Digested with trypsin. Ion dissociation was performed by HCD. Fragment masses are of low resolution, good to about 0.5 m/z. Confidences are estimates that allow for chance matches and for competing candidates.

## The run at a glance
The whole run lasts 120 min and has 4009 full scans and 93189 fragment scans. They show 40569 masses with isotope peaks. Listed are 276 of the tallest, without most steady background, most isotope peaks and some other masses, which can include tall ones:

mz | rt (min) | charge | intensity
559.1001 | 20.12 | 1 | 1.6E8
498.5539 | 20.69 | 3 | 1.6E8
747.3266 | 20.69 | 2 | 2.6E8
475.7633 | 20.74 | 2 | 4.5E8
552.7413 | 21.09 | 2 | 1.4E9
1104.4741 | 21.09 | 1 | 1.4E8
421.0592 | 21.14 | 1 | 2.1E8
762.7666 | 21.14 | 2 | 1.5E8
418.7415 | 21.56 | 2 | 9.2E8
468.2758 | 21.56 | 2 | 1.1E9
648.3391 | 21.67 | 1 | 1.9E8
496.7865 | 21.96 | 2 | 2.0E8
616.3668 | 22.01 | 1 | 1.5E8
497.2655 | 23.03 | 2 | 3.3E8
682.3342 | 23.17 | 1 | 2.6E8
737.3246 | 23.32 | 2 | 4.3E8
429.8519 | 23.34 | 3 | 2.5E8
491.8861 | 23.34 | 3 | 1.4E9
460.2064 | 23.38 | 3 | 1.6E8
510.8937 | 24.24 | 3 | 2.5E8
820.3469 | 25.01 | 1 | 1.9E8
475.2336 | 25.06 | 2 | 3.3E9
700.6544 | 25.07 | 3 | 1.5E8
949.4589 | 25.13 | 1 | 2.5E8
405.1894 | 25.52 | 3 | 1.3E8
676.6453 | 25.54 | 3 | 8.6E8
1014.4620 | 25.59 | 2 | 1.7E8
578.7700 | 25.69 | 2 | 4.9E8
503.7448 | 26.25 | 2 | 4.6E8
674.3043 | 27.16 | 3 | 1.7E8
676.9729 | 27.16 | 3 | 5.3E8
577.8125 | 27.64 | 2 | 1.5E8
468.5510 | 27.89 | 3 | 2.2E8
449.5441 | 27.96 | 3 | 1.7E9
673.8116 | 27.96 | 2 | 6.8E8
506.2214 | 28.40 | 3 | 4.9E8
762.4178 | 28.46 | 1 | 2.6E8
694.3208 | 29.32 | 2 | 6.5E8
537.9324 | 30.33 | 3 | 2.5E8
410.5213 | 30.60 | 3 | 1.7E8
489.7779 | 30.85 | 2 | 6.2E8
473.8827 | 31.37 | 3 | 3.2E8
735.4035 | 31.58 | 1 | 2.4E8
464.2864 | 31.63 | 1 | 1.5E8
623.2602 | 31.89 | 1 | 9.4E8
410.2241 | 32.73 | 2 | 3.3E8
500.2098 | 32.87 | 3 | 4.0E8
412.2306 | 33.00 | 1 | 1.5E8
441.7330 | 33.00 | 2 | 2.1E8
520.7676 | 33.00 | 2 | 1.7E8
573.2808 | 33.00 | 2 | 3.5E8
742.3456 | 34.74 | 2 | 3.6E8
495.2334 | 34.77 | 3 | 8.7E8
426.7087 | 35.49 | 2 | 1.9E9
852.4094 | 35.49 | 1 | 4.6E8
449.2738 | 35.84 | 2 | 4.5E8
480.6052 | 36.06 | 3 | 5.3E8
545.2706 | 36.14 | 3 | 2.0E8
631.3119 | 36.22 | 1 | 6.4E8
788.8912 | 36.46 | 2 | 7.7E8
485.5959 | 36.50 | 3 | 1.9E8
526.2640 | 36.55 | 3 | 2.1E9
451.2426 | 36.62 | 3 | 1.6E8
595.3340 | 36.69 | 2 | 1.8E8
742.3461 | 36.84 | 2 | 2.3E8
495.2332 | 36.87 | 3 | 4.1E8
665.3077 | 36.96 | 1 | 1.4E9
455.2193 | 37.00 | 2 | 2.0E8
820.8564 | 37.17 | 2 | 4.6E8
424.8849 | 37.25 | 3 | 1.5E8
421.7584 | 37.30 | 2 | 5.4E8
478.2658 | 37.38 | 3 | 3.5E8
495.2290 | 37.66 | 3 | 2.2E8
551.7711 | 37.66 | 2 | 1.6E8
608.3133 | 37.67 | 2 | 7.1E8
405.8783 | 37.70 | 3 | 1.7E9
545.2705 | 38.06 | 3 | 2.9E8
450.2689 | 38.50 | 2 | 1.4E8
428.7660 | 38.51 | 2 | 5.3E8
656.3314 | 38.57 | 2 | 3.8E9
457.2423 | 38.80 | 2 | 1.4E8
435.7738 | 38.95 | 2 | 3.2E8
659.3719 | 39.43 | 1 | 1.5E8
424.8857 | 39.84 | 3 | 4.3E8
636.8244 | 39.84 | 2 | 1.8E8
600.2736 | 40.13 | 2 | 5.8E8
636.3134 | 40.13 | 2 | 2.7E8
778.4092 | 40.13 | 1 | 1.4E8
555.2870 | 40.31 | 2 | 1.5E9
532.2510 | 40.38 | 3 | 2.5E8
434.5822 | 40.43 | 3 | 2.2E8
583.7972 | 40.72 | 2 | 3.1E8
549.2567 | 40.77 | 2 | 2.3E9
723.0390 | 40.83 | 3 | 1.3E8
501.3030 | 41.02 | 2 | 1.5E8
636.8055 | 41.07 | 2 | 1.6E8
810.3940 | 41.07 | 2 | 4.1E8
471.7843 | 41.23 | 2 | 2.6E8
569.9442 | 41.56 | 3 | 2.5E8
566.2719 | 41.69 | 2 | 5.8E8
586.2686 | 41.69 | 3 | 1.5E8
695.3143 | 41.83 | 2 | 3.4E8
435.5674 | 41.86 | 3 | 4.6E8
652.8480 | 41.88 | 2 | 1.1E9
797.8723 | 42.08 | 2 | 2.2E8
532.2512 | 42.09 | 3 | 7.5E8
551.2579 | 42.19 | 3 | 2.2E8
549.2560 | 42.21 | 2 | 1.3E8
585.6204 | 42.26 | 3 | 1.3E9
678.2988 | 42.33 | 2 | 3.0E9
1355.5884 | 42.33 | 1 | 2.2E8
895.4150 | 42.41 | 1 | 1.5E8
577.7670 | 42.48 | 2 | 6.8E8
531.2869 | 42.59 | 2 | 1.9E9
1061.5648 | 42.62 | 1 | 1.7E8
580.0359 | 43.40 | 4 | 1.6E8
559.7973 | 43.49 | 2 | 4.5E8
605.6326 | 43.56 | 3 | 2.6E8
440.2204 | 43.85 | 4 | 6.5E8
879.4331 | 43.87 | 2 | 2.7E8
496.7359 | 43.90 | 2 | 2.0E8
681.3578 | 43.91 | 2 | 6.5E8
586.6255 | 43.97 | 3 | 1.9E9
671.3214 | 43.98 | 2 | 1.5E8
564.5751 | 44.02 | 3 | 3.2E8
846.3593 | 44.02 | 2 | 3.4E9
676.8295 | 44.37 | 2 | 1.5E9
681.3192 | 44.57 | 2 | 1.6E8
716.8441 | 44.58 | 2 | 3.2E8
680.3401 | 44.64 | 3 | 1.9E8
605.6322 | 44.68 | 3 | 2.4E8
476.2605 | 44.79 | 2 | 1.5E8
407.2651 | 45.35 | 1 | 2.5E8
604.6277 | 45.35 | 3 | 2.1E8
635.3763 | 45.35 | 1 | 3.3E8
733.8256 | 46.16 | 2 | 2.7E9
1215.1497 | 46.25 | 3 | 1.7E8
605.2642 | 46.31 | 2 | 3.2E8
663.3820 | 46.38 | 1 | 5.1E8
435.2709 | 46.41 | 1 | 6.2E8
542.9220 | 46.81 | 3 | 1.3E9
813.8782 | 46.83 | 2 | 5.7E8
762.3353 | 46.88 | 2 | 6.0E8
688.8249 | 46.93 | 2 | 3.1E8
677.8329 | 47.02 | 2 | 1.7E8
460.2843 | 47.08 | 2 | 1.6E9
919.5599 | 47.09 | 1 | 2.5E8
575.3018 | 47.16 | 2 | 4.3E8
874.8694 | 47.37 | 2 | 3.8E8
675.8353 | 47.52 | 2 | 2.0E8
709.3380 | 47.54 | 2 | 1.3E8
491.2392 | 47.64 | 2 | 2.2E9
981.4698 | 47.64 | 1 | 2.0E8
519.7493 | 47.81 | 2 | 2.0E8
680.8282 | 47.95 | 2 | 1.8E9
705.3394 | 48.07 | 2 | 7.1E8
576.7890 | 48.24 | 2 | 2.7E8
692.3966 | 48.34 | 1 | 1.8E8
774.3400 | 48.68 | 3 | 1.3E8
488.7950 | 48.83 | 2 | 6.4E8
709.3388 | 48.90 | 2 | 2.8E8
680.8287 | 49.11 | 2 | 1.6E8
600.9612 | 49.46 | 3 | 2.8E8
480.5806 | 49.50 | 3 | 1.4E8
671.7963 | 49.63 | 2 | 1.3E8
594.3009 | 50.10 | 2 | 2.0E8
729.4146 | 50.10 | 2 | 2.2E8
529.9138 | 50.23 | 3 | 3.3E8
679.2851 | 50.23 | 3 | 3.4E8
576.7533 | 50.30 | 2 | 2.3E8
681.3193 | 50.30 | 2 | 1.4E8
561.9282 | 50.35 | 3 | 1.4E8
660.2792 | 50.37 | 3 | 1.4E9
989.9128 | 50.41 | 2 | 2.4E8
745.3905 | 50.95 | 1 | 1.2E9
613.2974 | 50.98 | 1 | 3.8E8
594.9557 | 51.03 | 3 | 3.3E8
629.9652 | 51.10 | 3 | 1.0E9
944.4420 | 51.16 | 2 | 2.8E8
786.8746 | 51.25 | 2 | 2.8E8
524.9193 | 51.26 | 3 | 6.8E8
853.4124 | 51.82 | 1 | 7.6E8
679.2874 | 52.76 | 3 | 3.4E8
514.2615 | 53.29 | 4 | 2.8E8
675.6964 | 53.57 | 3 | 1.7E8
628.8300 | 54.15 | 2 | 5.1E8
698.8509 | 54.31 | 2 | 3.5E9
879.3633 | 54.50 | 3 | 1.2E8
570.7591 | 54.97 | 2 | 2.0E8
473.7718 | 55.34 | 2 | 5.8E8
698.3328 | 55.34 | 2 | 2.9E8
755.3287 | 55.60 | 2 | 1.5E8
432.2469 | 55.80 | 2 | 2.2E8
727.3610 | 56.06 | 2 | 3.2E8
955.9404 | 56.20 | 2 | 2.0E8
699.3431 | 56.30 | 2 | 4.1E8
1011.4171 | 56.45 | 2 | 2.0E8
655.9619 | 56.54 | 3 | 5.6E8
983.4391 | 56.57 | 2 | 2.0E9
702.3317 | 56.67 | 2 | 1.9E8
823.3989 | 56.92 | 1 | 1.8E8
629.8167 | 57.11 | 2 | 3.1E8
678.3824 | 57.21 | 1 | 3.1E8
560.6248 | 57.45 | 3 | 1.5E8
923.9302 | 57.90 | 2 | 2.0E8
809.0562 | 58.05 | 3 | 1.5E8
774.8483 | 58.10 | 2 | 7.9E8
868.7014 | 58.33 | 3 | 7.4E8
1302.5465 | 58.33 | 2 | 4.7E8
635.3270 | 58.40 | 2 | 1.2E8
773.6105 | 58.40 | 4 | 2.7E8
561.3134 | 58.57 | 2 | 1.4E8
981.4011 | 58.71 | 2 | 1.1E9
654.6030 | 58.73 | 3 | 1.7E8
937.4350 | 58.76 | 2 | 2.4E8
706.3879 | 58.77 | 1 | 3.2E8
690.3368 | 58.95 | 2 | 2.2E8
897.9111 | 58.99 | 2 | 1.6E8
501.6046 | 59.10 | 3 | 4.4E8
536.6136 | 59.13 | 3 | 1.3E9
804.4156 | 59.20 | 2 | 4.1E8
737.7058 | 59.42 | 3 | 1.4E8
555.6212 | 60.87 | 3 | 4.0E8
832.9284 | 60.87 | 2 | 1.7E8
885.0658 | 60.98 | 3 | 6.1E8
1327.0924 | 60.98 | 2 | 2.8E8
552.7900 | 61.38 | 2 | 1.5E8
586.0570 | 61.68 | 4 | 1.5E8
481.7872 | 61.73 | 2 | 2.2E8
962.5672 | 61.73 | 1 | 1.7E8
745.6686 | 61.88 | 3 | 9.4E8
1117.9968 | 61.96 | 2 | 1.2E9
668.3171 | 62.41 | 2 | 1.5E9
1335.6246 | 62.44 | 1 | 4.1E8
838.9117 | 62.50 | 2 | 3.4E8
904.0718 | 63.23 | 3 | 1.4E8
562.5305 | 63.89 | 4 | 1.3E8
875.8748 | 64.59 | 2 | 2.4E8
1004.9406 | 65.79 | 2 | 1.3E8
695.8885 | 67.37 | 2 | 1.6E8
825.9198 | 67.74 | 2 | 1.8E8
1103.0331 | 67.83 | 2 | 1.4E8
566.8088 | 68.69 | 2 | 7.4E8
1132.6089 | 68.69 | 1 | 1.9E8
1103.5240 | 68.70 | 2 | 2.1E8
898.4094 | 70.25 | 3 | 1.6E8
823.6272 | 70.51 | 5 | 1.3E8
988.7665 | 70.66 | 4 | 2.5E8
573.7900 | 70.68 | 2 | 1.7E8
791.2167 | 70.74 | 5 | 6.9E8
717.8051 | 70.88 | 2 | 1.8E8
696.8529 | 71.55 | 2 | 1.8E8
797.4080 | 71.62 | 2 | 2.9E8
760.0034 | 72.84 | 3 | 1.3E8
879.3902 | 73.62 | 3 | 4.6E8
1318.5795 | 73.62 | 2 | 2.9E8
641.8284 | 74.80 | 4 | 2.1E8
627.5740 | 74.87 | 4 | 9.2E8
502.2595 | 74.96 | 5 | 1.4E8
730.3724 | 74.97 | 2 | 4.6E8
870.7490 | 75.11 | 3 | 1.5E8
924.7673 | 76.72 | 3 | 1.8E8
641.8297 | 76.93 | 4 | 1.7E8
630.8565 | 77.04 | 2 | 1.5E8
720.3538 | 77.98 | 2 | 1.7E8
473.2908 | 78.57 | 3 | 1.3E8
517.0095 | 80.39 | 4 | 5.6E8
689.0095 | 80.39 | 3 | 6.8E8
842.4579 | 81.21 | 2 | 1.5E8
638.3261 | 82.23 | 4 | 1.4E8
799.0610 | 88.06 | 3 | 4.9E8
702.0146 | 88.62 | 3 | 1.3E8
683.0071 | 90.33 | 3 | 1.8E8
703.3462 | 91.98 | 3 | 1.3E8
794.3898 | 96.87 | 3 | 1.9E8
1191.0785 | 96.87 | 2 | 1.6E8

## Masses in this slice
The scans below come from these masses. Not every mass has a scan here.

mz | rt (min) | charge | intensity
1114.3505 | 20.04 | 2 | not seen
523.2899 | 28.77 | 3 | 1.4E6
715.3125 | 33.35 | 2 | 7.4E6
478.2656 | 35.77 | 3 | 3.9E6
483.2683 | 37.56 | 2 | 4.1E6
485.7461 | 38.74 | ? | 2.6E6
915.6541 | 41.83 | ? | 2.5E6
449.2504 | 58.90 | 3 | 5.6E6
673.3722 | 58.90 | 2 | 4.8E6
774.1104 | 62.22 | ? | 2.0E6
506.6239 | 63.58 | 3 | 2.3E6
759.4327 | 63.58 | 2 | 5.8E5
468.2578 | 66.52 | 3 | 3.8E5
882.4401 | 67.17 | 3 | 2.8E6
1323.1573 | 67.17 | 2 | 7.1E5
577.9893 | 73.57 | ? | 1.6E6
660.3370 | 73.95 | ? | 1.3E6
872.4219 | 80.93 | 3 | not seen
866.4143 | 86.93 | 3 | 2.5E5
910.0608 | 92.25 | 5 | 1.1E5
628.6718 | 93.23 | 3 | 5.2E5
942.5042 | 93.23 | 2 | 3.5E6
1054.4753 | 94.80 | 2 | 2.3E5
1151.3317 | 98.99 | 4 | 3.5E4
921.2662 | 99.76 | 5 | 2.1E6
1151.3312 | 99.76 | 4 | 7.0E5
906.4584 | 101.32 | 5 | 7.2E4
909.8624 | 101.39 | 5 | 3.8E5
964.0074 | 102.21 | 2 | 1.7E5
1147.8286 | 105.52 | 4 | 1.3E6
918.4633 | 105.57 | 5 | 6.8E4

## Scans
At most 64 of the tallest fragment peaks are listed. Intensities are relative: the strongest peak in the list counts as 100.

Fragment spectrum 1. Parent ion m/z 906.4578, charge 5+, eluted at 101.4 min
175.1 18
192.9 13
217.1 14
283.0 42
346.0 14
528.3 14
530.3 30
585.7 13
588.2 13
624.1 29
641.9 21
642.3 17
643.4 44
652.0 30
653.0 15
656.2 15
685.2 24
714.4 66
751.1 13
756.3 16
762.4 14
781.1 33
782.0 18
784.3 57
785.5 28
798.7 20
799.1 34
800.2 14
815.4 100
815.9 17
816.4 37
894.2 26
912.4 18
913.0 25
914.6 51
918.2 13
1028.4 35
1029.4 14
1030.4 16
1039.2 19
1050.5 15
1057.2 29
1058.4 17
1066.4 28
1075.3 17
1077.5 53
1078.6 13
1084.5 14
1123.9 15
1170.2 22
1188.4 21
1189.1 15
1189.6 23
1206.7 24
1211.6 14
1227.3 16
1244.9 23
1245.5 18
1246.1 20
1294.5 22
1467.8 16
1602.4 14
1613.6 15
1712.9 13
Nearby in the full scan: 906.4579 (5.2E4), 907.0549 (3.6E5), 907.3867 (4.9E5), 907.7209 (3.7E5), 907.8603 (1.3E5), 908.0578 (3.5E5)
Assignment: no confident match

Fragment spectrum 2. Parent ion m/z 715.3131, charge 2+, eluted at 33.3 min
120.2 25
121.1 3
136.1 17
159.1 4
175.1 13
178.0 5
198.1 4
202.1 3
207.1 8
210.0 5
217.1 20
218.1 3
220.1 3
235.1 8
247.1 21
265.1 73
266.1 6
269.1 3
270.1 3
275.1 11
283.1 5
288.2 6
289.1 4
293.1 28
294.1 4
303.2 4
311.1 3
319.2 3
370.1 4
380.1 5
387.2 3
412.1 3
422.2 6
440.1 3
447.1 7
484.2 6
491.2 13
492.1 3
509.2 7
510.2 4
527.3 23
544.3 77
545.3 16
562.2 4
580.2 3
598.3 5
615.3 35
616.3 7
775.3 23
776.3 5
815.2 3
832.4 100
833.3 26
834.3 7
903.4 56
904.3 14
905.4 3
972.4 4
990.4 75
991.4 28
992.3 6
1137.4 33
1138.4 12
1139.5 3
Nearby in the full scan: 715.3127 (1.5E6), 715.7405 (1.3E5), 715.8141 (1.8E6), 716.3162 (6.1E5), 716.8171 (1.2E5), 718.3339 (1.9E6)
Assignment: EYFSAGC[+57.0215]APGSQR
Conf.: secure, 99%
Ion assignments: {"imm(F)": 120.2, "imm(Y)": 136.1, "y1": 175.1, "a2": 265.1, "b2-H2O": 275.1, "b2": 293.1, "y2": 303.2, "a3": 412.1, "b3-H2O": 422.2, "b3": 440.1, "y4": 447.1, "b4-H2O": 509.2, "b4 or y5-NH3": 527.3, "y5": 544.3, "y5 M+1": 545.3, "b5-H2O": 580.2, "y6": 615.3, "y6 M+1": 616.3, "y7": 775.3, "y7 M+1": 776.3, "b7": 815.2, "y8": 832.4, "y8 M+1": 833.3, "y9": 903.4, "y9 M+1": 904.3, "y10-H2O": 972.4, "y10": 990.4, "y10 M+1": 991.4, "y11": 1137.4, "y11 M+1": 1138.4}

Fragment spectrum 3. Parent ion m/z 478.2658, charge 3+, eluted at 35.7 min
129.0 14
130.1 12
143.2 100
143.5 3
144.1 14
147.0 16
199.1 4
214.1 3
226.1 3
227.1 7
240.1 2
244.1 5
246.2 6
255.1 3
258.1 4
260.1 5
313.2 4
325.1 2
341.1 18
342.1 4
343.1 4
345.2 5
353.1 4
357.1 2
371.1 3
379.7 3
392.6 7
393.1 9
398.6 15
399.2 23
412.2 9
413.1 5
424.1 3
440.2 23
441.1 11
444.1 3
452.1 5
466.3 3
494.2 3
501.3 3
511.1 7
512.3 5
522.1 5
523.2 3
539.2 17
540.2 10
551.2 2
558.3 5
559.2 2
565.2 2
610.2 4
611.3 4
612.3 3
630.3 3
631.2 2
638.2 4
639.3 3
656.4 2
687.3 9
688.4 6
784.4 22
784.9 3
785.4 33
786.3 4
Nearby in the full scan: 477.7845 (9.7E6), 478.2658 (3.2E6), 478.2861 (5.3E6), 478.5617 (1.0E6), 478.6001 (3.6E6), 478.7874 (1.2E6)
Assignment: KDKATC[+57.0215]VEQILK
Conf.: secure, 99%
Ion assignments: {"y1-H2O": 129.0, "y1": 147.0, "b2-H2O": 226.1, "b2": 244.1, "y2": 260.1, "b7-H2O 2+": 393.1, "y4": 501.3, "y5": 630.3, "b6-NH3": 687.3, "b7-H2O": 785.4, "b7-H2O M+1": 786.3}

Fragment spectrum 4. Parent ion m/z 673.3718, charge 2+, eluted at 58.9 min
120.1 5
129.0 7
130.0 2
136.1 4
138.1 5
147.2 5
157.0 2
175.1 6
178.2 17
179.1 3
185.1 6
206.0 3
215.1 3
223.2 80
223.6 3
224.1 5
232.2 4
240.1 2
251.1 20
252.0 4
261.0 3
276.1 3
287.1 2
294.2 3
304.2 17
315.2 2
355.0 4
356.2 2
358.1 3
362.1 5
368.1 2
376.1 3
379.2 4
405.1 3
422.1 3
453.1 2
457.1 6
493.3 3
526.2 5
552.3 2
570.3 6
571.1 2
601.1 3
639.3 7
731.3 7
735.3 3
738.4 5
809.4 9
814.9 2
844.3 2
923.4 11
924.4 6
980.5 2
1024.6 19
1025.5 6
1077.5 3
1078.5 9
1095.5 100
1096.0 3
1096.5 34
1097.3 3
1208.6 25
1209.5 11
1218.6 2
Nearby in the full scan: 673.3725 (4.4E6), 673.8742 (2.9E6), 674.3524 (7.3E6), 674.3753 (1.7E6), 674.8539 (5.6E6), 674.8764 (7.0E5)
Assignment: HIATNAVLFFGR
Conf.: secure, 99%
Ion assignments: {"imm(F)": 120.1, "y1-H2O": 157.0, "y1": 175.1, "y2-NH3": 215.1, "a2": 223.2, "y2": 232.2, "b2": 251.1, "a3": 294.2, "b3-H2O": 304.2, "y3-NH3": 362.1, "y3": 379.2, "y4": 526.2, "y5": 639.3, "y6": 738.4, "y7": 809.4, "y8": 923.4, "y8 M+1": 924.4, "y9": 1024.6, "y9 M+1": 1025.5, "y10-H2O": 1077.5, "y10-NH3": 1078.5, "y10": 1095.5, "y11": 1208.6, "y11 M+1": 1209.5}

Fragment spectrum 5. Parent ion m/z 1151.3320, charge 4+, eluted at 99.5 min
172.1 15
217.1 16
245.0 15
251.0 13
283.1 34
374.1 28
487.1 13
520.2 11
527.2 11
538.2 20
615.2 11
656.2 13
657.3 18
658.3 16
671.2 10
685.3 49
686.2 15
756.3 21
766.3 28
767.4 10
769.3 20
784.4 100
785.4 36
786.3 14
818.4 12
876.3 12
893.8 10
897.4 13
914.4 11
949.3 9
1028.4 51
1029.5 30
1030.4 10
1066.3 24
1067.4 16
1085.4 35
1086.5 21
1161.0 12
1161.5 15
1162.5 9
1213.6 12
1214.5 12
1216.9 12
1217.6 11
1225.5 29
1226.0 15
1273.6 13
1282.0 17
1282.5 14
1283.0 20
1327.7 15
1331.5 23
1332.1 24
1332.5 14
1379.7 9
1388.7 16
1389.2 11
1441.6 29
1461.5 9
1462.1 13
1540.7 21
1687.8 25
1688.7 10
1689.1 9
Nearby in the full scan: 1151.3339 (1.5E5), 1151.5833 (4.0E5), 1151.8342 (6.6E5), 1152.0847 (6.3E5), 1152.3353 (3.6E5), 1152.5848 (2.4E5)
Assignment: LHTDAFVPGQPFELQFLVLENEYQVFVNNK[+57.0215]PIC[+57.0215]QFAHR
Conf.: favoured, 70%
Ion assignments: {"b2": 251.0, "b5-H2O": 520.2, "b5": 538.2, "b12 2+": 656.2, "a6": 657.3, "b6": 685.3, "b6 M+1": 686.2, "a7": 756.3, "b7-H2O": 766.3, "b7-H2O M+1": 767.4, "b7": 784.4, "b7 M+1": 785.4, "y6": 818.4, "y14 2+": 893.8, "y7-NH3 or b16 2+": 914.4, "y8": 1028.4, "y8 M+1": 1029.5, "b10": 1066.3, "b10 M+1": 1067.4, "y18 2+": 1161.0, "y9": 1213.6, "y19 2+": 1225.5, "y20 2+": 1282.0, "y10": 1327.7, "y21 2+": 1332.1, "y22 2+": 1388.7, "y11": 1441.6, "y23 2+": 1462.1, "y12": 1540.7, "y13": 1687.8, "y13 M+1": 1688.7}

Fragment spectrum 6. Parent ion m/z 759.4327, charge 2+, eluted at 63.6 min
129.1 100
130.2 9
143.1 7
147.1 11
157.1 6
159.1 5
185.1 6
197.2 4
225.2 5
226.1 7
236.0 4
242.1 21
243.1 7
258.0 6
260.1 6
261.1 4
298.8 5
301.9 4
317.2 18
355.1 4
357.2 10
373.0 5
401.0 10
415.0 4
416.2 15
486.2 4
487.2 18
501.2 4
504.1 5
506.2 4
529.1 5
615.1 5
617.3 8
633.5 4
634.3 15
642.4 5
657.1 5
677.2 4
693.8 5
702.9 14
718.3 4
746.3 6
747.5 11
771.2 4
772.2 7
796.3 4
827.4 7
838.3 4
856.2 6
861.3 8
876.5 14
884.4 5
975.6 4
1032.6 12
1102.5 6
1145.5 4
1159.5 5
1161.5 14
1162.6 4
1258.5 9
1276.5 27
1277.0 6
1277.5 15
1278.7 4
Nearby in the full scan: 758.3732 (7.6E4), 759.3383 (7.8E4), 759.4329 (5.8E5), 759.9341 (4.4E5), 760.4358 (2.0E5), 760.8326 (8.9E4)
Assignment: LKDEGVELFAVGIK
Conf.: secure, 99%
Ion assignments: {"y1-H2O": 129.1, "y1": 147.1, "b2-NH3": 225.2, "b2": 242.1, "y2": 260.1, "y3": 317.2, "b3": 357.2, "y4": 416.2, "b4": 486.2, "y5": 487.2, "y6-NH3": 617.3, "y6": 634.3, "b6": 642.4, "y13 2+": 702.9, "y7": 747.5, "y8": 876.5, "b8": 884.4, "y9": 975.6, "y10": 1032.6, "b10": 1102.5, "y11": 1161.5, "y11 M+1": 1162.6, "b12": 1258.5, "y12": 1276.5}

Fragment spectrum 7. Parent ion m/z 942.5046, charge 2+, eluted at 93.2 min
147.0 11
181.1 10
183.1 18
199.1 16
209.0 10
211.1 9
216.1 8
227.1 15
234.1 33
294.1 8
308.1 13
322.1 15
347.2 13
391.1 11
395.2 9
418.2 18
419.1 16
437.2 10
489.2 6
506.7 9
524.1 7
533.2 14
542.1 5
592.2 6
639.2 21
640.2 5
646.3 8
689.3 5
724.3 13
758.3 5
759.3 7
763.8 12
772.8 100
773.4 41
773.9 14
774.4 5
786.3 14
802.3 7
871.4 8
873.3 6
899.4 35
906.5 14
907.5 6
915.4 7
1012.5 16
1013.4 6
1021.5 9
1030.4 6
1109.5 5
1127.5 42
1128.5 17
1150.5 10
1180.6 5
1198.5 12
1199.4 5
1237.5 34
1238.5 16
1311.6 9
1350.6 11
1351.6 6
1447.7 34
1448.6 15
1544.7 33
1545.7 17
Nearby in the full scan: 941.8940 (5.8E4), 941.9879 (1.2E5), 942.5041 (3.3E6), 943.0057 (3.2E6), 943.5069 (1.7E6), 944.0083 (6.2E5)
Assignment: EPLPPLSEDFLLDALSK
Conf.: secure, 99%
Ion assignments: {"y1": 147.0, "a2": 199.1, "b2-H2O": 209.0, "y2-H2O": 216.1, "b2": 227.1, "y2": 234.1, "b3-H2O": 322.1, "y3": 347.2, "y4": 418.2, "b4": 437.2, "y5": 533.2, "y6": 646.3, "y13 2+": 724.3, "y7": 759.3, "y14-H2O 2+": 763.8, "y14 2+": 772.8, "y8": 906.5, "y8 M+1": 907.5, "y9": 1021.5, "y10": 1150.5, "y11": 1237.5, "y12": 1350.6, "y13": 1447.7, "y14": 1544.7, "y14 M+1": 1545.7}

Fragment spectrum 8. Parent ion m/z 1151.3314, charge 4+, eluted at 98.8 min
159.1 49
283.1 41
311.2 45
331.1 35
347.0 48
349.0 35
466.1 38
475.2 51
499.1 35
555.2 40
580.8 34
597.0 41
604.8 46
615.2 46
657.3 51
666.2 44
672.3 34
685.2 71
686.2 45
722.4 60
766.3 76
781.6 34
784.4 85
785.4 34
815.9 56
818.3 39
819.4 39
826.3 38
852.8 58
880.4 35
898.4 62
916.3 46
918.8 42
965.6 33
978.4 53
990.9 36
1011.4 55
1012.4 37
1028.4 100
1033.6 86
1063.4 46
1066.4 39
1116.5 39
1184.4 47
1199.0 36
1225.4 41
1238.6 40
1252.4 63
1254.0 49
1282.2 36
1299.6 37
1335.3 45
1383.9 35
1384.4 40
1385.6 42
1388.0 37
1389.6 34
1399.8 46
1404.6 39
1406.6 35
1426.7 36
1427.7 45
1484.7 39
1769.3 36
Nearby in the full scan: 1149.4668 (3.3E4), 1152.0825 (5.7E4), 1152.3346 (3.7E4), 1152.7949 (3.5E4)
Assignment: LHTDAFVPGQPFELQFLVLENE[+57.0215]YQVFVNNKPIC[+57.0215]QFAHR
Conf.: outside chance, 20%
Could also be: LHTDAFVPGQPFELQFLVLE[+57.0215]NEYQVFVNNKPIC[+57.0215]QFAHR (outside chance, 15%)
Ion assignments, assuming the first: {"b6": 685.2, "b7": 784.4, "b7 M+1": 785.4, "y6": 818.3, "y8": 1028.4, "b10": 1066.4, "b21 2+": 1199.0, "y19 2+": 1225.4, "y20 2+": 1282.2, "y11": 1384.4, "y22 2+": 1388.0, "y28 2+": 1769.3}

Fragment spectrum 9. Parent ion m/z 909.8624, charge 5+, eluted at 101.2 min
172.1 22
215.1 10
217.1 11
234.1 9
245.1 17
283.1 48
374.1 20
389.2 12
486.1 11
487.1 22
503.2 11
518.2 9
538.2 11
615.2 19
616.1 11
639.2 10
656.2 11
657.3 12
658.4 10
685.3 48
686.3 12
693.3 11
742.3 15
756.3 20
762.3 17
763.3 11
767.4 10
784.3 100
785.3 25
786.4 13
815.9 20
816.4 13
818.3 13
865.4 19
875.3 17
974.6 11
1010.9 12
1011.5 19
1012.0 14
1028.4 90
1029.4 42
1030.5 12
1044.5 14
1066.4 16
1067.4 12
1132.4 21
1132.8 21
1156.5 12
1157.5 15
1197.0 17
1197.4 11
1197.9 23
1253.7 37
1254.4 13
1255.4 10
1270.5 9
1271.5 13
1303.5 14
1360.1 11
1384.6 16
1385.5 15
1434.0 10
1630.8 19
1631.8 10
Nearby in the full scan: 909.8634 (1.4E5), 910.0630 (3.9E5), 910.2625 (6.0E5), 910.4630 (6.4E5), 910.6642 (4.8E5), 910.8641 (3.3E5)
Assignment: LHTDAFVPGQPFELQFLVLENEYQVFVNNKPIC[+57.0215]QFAHR
Conf.: secure, 98%
Ion assignments: {"b4 2+ or b2-NH3": 234.1, "b5": 538.2, "a6": 657.3, "b6": 685.3, "b6 M+1": 686.3, "b7": 784.3, "b7 M+1": 785.3, "y13 2+": 815.9, "y6": 818.3, "y14 2+": 865.4, "y8": 1028.4, "y8 M+1": 1029.4, "b10": 1066.4, "b10 M+1": 1067.4, "y9": 1156.5, "y19 2+": 1197.0, "y20 2+": 1253.7, "y10": 1270.5, "y21 2+": 1303.5, "y22 2+": 1360.1, "y11": 1384.6, "y11 M+1": 1385.5, "y13": 1630.8, "y13 M+1": 1631.8}

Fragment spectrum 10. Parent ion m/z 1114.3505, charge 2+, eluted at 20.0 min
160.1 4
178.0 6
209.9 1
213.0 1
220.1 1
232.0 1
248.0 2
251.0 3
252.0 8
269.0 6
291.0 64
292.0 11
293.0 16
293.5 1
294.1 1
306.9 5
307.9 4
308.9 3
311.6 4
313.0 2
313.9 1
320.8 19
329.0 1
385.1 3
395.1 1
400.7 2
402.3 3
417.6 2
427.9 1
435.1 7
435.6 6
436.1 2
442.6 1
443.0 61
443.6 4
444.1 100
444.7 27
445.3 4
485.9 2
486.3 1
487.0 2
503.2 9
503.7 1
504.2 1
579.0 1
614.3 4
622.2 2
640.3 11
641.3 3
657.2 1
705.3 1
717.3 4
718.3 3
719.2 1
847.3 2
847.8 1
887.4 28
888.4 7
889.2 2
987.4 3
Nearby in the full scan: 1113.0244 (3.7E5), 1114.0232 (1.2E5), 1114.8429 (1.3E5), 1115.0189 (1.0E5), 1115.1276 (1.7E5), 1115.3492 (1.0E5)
Assignment: no confident match

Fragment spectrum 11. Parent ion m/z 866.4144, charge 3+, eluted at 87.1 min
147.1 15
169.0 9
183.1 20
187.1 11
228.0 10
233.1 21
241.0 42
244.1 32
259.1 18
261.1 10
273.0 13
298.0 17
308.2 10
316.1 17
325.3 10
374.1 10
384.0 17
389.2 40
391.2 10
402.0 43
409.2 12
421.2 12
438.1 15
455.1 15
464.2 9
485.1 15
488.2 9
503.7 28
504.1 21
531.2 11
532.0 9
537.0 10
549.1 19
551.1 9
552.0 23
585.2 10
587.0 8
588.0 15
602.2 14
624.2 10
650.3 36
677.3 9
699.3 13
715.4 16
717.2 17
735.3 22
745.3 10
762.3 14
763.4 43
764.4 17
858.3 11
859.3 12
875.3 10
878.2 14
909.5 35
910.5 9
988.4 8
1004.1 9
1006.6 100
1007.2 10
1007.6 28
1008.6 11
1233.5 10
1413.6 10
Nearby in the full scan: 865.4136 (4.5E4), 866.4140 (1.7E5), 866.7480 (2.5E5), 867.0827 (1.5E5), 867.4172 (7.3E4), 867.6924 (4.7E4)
Assignment: C[+39.9949]EEEGEC[+57.0215]PYQVNLPPLTIQLPK
Conf.: favoured, 70%
Ion assignments: {"y1": 147.1, "y2": 244.1, "b2": 273.0, "a3": 374.1, "b3-H2O": 384.0, "b3": 402.0, "y4": 485.1, "y9 2+": 503.7, "b4": 531.2, "b5": 588.0, "y6": 699.3, "b6": 717.2, "y8": 909.5, "y8 M+1": 910.5, "y9": 1006.6}

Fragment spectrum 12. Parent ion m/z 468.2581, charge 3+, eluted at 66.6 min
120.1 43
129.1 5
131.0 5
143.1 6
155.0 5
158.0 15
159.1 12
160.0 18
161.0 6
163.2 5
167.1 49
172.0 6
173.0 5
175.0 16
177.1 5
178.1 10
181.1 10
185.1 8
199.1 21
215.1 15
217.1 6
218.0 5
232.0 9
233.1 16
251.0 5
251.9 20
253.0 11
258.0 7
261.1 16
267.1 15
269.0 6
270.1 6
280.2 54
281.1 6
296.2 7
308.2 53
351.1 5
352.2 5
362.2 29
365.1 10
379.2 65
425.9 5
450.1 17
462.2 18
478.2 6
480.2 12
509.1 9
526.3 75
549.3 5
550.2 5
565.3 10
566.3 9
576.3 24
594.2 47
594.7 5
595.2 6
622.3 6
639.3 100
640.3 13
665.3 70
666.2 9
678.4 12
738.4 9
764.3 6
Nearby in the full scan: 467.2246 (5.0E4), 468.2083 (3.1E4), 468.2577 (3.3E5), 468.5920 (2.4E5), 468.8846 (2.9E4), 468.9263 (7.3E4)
Assignment: [+57.0215]-HIATNAVLFFGR
Conf.: uncertain, 40%
Could also be: H[+57.0215]IATNAVLFFGR (outside chance, 35%)
Ion assignments, assuming the first: {"imm(F)": 120.1, "a1": 167.1, "y1": 175.0, "y2-NH3": 215.1, "y2": 232.0, "a2": 280.2, "b2": 308.2, "y3-NH3 or b3-NH3": 362.2, "y3 or b3": 379.2, "b4": 480.2, "y4": 526.3, "b5-H2O": 576.3, "b5": 594.2, "y5-NH3": 622.3, "y5": 639.3, "y5 M+1": 640.3, "b6": 665.3, "b6 M+1": 666.2, "y6": 738.4, "b7": 764.3}

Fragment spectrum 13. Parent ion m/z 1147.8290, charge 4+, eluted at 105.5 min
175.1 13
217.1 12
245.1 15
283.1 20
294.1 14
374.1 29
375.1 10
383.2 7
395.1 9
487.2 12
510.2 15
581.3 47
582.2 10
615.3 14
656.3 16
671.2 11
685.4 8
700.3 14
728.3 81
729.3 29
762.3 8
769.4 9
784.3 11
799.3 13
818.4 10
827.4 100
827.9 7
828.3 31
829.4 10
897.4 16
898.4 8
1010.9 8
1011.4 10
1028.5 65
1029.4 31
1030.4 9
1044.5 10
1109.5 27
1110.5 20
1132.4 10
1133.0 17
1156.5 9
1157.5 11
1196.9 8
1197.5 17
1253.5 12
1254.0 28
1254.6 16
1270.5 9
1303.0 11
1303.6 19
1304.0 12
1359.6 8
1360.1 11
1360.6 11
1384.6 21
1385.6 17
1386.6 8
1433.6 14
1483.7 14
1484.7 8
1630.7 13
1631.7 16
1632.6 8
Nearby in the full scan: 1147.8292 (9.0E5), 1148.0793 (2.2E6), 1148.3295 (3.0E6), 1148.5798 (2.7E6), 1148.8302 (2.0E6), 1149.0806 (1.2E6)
Relative to scan 9, this peptide measures about 43.01 Da heavier. Shared peaks include scan 9's y9, y10, y11, y13, y19 2+, y20 2+, y21 2+ and y22 2+. Moved by the same mass: that scan's b5 to 581.3, b6 to 728.3, b7 to 827.4, b10 to 1109.5.
Assignment: [+43.0058]-LHTDAFVPGQPFELQFLVLENEYQVFVNNKPIC[+57.0215]QFAHR
Conf.: probable, 85%
Ion assignments: {"y1": 175.1, "b2": 294.1, "y3": 383.2, "b3": 395.1, "b4": 510.2, "b5": 581.3, "b5 M+1": 582.2, "a6": 700.3, "b6": 728.3, "b6 M+1": 729.3, "a7": 799.3, "y6": 818.4, "b7": 827.4, "y16 2+": 1010.9, "y8": 1028.5, "y8 M+1": 1029.4, "b10": 1109.5, "b10 M+1": 1110.5, "y18 2+": 1132.4, "y9": 1156.5, "y19 2+": 1196.9, "y20 2+": 1254.0, "y31 3+": 1254.6, "y10": 1270.5, "y21 2+": 1303.6, "y22 2+": 1360.1, "y34 3+": 1360.6, "y11": 1384.6, "y11 M+1": 1385.6, "y23 2+": 1433.6, "y12": 1483.7, "y12 M+1": 1484.7, "y13": 1630.7, "y13 M+1": 1631.7}

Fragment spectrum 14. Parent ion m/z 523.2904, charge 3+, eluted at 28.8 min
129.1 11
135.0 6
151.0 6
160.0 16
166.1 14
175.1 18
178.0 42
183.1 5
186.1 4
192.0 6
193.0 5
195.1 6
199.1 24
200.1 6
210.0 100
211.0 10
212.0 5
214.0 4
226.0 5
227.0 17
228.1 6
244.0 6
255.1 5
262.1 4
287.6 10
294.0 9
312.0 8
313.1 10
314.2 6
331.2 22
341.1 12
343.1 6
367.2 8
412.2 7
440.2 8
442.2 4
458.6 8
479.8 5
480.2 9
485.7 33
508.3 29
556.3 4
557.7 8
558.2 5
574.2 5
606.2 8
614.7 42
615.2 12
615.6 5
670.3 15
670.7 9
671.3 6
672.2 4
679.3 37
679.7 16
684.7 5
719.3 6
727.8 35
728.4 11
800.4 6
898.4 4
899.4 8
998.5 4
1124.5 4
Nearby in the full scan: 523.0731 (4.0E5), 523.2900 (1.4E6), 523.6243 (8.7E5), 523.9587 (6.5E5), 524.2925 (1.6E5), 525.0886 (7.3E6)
Assignment: LPENVVVKDQDRR
Conf.: secure, 99%
Ion assignments: {"y2 2+": 166.1, "y1": 175.1, "a2": 183.1, "y4 2+": 287.6, "a3": 312.0, "y2-H2O": 313.1, "y2": 331.2, "b8 2+": 440.2, "y7 2+": 458.6, "y12 3+": 485.7, "y8 2+": 508.3, "y4-H2O": 556.3, "y9 2+": 557.7, "y4": 574.2, "y10 2+": 614.7, "y11-H2O 2+": 670.3, "y11 2+": 679.3, "y12 2+": 727.8, "y6-NH3": 800.4}

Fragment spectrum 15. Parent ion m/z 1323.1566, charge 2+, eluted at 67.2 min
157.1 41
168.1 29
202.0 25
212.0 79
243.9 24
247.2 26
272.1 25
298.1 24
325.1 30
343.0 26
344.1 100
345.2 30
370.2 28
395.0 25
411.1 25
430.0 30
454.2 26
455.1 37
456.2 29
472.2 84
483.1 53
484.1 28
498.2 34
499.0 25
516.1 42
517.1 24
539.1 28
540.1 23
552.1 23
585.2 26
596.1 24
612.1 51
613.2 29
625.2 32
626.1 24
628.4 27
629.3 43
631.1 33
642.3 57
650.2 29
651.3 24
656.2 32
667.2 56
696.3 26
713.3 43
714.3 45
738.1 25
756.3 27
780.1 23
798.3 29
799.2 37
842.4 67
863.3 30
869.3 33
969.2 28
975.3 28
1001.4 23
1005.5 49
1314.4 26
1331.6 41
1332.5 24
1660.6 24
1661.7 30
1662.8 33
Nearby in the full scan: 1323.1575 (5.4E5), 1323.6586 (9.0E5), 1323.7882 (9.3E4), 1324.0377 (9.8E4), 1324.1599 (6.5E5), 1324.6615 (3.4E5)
Assignment: AISNNEADAVTLDGGLVYEAGLKPNN
Conf.: secure, 99%
Ion assignments: {"a2": 157.1, "b2-NH3": 168.1, "y2": 247.2, "b3": 272.1, "y3": 344.1, "y4-H2O": 454.2, "y4": 472.2, "b5-NH3": 483.1, "y5": 585.2, "y6-NH3": 625.2, "b6": 629.3, "y6": 642.3, "y7-NH3": 696.3, "y7": 713.3, "b8-NH3": 798.3, "y8": 842.4, "b9-NH3": 869.3, "y9": 1005.5, "y13": 1331.6, "y13 M+1": 1332.5}

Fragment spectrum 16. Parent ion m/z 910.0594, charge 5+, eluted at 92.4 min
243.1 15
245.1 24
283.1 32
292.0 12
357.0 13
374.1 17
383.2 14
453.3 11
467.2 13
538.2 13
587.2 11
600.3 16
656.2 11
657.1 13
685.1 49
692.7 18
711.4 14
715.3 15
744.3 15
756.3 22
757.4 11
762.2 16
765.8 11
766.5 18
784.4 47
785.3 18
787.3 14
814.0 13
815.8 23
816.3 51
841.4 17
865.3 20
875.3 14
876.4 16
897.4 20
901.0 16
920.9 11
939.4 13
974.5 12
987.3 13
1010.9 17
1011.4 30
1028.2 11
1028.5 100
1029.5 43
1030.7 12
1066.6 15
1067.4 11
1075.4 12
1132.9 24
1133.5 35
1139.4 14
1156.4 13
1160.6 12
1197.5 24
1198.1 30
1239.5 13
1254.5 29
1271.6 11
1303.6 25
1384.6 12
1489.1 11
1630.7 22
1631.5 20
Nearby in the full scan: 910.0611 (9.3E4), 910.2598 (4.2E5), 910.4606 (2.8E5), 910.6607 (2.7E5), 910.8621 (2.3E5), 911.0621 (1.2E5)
Against scan 9, this peptide measures about 0.98 Da heavier. Shared peaks include scan 9's b7, b10, y8, y9, y11, y13, y13 2+ and y21 2+.
Assignment: LHTDAFVPGQPFELQFLVLEN[+0.9840]EYQVFVNNKPIC[+57.0215]QFAHR
Conf.: favoured, 75%
Could also be: LHTDAFVPGQPFELQFLVLENEYQ[+0.9840]VFVNNKPIC[+57.0215]QFAHR (outside chance, 10%); LHTDAFVPGQ[+0.9840]PFELQFLVLENEYQVFVNNKPIC[+57.0215]QFAHR (outside chance, 5%)
Ion assignments, assuming the first: {"y3": 383.2, "b4": 467.2, "b5": 538.2, "b6": 685.1, "b7": 784.4, "b7 M+1": 785.3, "y13 2+": 816.3, "y16 2+": 1010.9, "y8": 1028.5, "y8 M+1": 1029.5, "b10": 1066.6, "y18 2+ or b20-NH3 2+": 1133.5, "y9": 1156.4, "y19 2+": 1197.5, "y20 2+ or b22-H2O 2+": 1254.5, "y21 2+": 1303.6, "y11": 1384.6, "y13": 1630.7}

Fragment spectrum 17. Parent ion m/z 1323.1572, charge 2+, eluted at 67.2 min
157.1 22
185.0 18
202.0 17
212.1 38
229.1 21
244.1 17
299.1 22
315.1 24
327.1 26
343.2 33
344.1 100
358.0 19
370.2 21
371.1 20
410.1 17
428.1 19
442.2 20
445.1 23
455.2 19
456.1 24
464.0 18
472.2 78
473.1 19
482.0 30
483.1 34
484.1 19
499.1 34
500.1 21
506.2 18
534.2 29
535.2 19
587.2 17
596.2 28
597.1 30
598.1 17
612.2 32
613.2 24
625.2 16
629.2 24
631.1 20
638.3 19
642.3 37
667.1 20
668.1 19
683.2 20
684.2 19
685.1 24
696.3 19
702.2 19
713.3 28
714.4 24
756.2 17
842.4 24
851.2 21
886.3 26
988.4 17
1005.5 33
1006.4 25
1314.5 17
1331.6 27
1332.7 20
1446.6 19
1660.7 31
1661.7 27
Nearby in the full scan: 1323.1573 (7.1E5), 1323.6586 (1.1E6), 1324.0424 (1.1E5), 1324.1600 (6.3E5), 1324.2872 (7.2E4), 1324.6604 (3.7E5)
Same precursor as scan 15 and at about the same time. The peaks in common include scan 15's b6, y3, y4, y6, y7, y8, y9 and y13.
Assignment: AISNNEADAVTLDGGLVYEAGLKPNN
Conf.: secure, 99%
Ion assignments: {"a2": 157.1, "b2": 185.0, "y2-H2O": 229.1, "a3": 244.1, "y3-NH3": 327.1, "y3": 344.1, "y4-NH3": 455.2, "y4": 472.2, "y4 M+1": 473.1, "b5-NH3": 483.1, "b5": 500.1, "b6-NH3": 612.2, "y6-NH3": 625.2, "b6": 629.2, "y6": 642.3, "b7-NH3": 683.2, "y7-NH3": 696.3, "y7": 713.3, "y8": 842.4, "b9": 886.3, "y9-NH3": 988.4, "y9": 1005.5, "y9 M+1": 1006.4, "b13": 1314.5, "y13": 1331.6, "y13 M+1": 1332.7, "y14": 1446.6, "y16": 1660.7, "y16 M+1": 1661.7}

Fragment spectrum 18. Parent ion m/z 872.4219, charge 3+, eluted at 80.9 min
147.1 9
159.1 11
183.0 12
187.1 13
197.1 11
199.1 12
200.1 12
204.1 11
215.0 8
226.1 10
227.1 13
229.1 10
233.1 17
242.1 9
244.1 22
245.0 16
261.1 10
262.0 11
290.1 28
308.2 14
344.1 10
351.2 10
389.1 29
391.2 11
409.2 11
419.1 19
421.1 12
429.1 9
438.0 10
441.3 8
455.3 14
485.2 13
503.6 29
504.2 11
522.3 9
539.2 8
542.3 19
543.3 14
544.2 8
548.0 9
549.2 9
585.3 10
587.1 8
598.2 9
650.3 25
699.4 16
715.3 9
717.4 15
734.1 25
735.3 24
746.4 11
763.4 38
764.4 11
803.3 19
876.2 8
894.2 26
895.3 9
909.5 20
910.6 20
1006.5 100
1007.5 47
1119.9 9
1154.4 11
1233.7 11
Assignment: C[+57.0215]EEEGEC[+57.0215]PYQVNLPPLTIQLPK with an M+1 precursor
Conf.: secure, 98%
Ion assignments: {"y1": 147.1, "y2-H2O": 226.1, "y2-NH3": 227.1, "y2": 244.1, "a2": 262.0, "b2": 290.1, "b3": 419.1, "y8 2+": 455.3, "y4": 485.2, "b4": 548.0, "b5-H2O": 587.1, "y5": 598.2, "y6": 699.4, "b6": 734.1, "b7-H2O": 876.2, "b7": 894.2, "b7 M+1": 895.3, "y8": 909.5, "y9": 1006.5, "y9 M+1": 1007.5, "b9": 1154.4, "y11": 1233.7}

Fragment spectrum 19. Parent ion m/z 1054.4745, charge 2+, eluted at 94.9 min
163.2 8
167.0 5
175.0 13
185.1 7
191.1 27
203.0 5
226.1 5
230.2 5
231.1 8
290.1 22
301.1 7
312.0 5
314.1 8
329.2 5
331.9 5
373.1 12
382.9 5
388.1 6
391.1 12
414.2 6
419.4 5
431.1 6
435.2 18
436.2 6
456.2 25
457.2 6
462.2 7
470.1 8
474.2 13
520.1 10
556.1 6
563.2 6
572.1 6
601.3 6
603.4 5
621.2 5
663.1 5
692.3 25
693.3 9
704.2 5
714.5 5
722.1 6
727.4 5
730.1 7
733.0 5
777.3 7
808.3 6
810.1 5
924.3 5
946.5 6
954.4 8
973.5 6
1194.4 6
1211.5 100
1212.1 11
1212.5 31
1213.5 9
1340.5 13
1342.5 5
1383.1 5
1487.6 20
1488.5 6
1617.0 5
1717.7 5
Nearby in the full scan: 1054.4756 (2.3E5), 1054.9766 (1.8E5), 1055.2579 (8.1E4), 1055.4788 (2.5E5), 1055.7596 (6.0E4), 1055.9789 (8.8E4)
Assignment: [+43.0058]-FVTTEFEPC[+57.0215]FDAADFIR
Conf.: probable, 90%
Ion assignments: {"a1": 163.2, "y1": 175.0, "b1": 191.1, "b2": 290.1, "b3-H2O": 373.1, "b3": 391.1, "y3": 435.2, "y3 M+1": 436.2, "b4-H2O": 474.2, "y6": 692.3, "y6 M+1": 693.3, "y8": 954.4, "y10-NH3": 1194.4, "y10": 1211.5, "y11": 1340.5, "y12 or b12": 1487.6, "y14": 1717.7}

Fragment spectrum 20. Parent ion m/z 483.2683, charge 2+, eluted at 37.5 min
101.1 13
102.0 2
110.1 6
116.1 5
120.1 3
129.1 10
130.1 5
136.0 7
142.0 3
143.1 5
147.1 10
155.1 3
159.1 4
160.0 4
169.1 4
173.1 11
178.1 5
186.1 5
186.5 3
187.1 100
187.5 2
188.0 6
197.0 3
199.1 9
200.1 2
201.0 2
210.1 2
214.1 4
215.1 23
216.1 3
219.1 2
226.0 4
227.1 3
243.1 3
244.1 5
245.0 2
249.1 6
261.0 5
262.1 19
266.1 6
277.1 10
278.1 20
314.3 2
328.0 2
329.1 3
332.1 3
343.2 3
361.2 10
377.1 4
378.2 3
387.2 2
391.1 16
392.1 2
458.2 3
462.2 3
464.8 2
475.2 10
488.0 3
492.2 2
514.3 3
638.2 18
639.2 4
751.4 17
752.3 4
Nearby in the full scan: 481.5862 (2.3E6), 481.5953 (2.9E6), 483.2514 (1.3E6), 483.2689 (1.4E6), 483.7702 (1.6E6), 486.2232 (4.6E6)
Assignment: TLIYNVN[+0.9840]K
Conf.: probable, 90%
Could also be: TLIYN[+0.9840]VNK (outside chance, 5%)
Ion assignments, assuming the first: {"y1-H2O": 129.1, "imm(Y)": 136.0, "y1": 147.1, "a2": 187.1, "b2-H2O": 197.0, "b2": 215.1, "y2-H2O": 244.1, "y2": 262.1, "y3-H2O": 343.2, "y3": 361.2, "y4-NH3": 458.2, "y4": 475.2, "y5": 638.2, "y5 M+1": 639.2, "y6": 751.4, "y6 M+1": 752.3}

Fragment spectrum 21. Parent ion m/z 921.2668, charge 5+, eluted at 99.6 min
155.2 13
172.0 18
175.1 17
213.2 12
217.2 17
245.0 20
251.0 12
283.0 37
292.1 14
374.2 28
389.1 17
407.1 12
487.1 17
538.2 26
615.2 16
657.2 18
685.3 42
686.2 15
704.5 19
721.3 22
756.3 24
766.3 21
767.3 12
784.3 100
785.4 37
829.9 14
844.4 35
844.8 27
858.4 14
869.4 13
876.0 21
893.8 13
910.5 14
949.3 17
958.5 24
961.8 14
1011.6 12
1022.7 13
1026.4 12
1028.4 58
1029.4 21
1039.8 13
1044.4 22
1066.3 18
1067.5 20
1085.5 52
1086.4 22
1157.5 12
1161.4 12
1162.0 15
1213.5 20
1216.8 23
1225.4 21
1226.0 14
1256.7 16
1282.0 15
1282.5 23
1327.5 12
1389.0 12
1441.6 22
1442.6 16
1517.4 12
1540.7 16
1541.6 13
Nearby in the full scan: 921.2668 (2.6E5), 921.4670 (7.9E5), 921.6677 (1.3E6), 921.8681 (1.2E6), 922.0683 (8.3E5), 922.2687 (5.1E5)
Assignment: LHTDAFVPGQPFELQFLVLENEYQVFVNNKPIC[+57.0215]QFAH[+57.0215]R
Conf.: outside chance, 30%
Could also be: LHTDAFVPGQPFELQFLVLENEYQVFVNNK[+57.0215]PIC[+57.0215]QFAHR (outside chance, 10%)
Ion assignments, assuming the first: {"y1": 175.1, "b2": 251.0, "b5": 538.2, "b6": 685.3, "b6 M+1": 686.2, "y11 2+": 721.3, "a7": 756.3, "b7-H2O": 766.3, "b7-H2O M+1": 767.3, "b7": 784.3, "b7 M+1": 785.4, "y13 2+": 844.4, "b10": 1066.3, "y8": 1085.5, "y8 M+1": 1086.4, "y9": 1213.5, "y19 2+": 1225.4, "y20 2+": 1282.0, "y10": 1327.5, "y11": 1441.6, "y11 M+1": 1442.6, "y12": 1540.7, "y12 M+1": 1541.6}

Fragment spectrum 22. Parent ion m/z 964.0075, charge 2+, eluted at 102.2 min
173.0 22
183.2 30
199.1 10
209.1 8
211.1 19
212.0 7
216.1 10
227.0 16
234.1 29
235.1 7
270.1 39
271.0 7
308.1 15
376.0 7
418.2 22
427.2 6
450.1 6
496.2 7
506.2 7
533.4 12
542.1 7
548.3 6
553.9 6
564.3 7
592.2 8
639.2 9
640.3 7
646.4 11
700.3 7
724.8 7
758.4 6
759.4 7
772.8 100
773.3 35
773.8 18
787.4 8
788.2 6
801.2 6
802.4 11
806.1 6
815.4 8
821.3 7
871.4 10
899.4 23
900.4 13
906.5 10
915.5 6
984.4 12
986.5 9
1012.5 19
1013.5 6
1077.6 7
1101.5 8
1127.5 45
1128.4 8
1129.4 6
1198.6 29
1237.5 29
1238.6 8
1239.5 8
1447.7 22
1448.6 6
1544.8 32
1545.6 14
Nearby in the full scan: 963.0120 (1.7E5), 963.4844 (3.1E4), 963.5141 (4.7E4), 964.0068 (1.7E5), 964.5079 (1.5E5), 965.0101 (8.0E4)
Relative to scan 7, this peptide measures about 43.01 Da heavier. Recurring here: scan 7's y2, y4, y5, y6, y11, y13, y14 and y14 2+. Moved by the same mass: that scan's b2 to 270.1.
Assignment: [+43.0058]-EPLPPLSEDFLLDALSK
Conf.: probable, 85%
Ion assignments: {"b1": 173.0, "y2-H2O": 216.1, "y2": 234.1, "b2": 270.1, "y4": 418.2, "y5": 533.4, "y6": 646.4, "y14 2+": 772.8, "y8 or b8": 906.5, "y11": 1237.5, "y11 M+1": 1238.6, "y13": 1447.7, "y13 M+1": 1448.6, "y14": 1544.8, "y14 M+1": 1545.6}

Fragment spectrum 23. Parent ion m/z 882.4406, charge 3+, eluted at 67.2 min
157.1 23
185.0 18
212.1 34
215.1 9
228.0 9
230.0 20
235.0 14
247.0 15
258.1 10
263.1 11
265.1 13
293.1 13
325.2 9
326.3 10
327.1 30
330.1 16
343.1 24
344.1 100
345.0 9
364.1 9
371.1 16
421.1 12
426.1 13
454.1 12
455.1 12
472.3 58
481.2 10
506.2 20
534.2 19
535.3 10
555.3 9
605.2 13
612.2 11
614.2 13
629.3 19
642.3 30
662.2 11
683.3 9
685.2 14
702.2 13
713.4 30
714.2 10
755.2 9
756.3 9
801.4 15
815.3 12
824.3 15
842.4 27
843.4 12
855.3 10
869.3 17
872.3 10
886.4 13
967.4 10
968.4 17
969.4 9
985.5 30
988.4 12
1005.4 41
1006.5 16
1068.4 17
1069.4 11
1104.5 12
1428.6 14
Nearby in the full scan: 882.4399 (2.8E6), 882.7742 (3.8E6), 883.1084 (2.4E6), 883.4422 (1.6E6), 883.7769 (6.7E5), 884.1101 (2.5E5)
The same neutral mass as scan 17, in a different charge state and at about the same time. The peaks in common include scan 17's b6, b9, y3, y4, y6, y7, y8 and y9.
Assignment: AISNNEADAVTLDGGLVYEAGLKPNN
Conf.: secure, 99%
Ion assignments: {"a2": 157.1, "b2": 185.0, "y2-NH3": 230.0, "y2": 247.0, "y5 2+": 293.1, "y3-NH3": 327.1, "y3": 344.1, "y4-H2O": 454.1, "y4": 472.3, "b6-NH3": 612.2, "b6": 629.3, "y6": 642.3, "b7-NH3": 683.3, "y7": 713.4, "y7 M+1": 714.2, "b8": 815.3, "y8": 842.4, "y8 M+1": 843.4, "b9-NH3": 869.3, "b9": 886.4, "b10-H2O or b19 2+": 967.4, "b10-NH3": 968.4, "b10-NH3 M+1": 969.4, "b10": 985.5, "y9-NH3": 988.4, "y9": 1005.4, "y9 M+1": 1006.5, "b11-H2O": 1068.4, "y10": 1104.5, "b15": 1428.6}

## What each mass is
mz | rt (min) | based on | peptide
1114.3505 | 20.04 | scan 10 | unlabelled
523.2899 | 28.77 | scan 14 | LPENVVVKDQDRR
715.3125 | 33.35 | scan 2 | EYFSAGC[+57.0215]APGSQR
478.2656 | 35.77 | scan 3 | KDKATC[+57.0215]VEQILK
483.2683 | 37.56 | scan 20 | TLIYNVN[+0.9840]K (site uncertain)
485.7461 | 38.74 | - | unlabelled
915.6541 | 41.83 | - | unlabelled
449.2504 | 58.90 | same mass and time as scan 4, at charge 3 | HIATNAVLFFGR
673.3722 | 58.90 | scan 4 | HIATNAVLFFGR
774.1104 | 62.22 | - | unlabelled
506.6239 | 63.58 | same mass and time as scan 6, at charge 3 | LKDEGVELFAVGIK
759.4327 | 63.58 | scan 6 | LKDEGVELFAVGIK
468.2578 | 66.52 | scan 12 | [+57.0215]-HIATNAVLFFGR (only a guess)
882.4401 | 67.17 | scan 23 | AISNNEADAVTLDGGLVYEAGLKPNN
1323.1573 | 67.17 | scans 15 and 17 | AISNNEADAVTLDGGLVYEAGLKPNN
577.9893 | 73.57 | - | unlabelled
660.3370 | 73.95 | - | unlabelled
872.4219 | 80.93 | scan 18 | C[+57.0215]EEEGEC[+57.0215]PYQVNLPPLTIQLPK with an M+1 precursor
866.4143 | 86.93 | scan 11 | C[+39.9949]EEEGEC[+57.0215]PYQVNLPPLTIQLPK (uncertain)
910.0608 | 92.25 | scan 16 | LHTDAFVPGQPFELQFLVLEN[+0.9840]EYQVFVNNKPIC[+57.0215]QFAHR (site uncertain)
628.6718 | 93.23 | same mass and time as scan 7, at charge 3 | EPLPPLSEDFLLDALSK
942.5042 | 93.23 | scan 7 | EPLPPLSEDFLLDALSK
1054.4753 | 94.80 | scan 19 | [+43.0058]-FVTTEFEPC[+57.0215]FDAADFIR
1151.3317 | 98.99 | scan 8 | LHTDAFVPGQPFELQFLVLENE[+57.0215]YQVFVNNKPIC[+57.0215]QFAHR (only a guess)
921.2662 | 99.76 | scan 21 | LHTDAFVPGQPFELQFLVLENEYQVFVNNKPIC[+57.0215]QFAH[+57.0215]R (only a guess)
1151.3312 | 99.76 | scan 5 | LHTDAFVPGQPFELQFLVLENEYQVFVNNK[+57.0215]PIC[+57.0215]QFAHR (uncertain)
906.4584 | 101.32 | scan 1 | unlabelled
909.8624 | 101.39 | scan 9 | LHTDAFVPGQPFELQFLVLENEYQVFVNNKPIC[+57.0215]QFAHR
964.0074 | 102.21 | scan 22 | [+43.0058]-EPLPPLSEDFLLDALSK
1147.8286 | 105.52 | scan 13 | [+43.0058]-LHTDAFVPGQPFELQFLVLENEYQVFVNNKPIC[+57.0215]QFAHR
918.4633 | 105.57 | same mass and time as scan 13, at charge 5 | [+43.0058]-LHTDAFVPGQPFELQFLVLENEYQVFVNNKPIC[+57.0215]QFAHR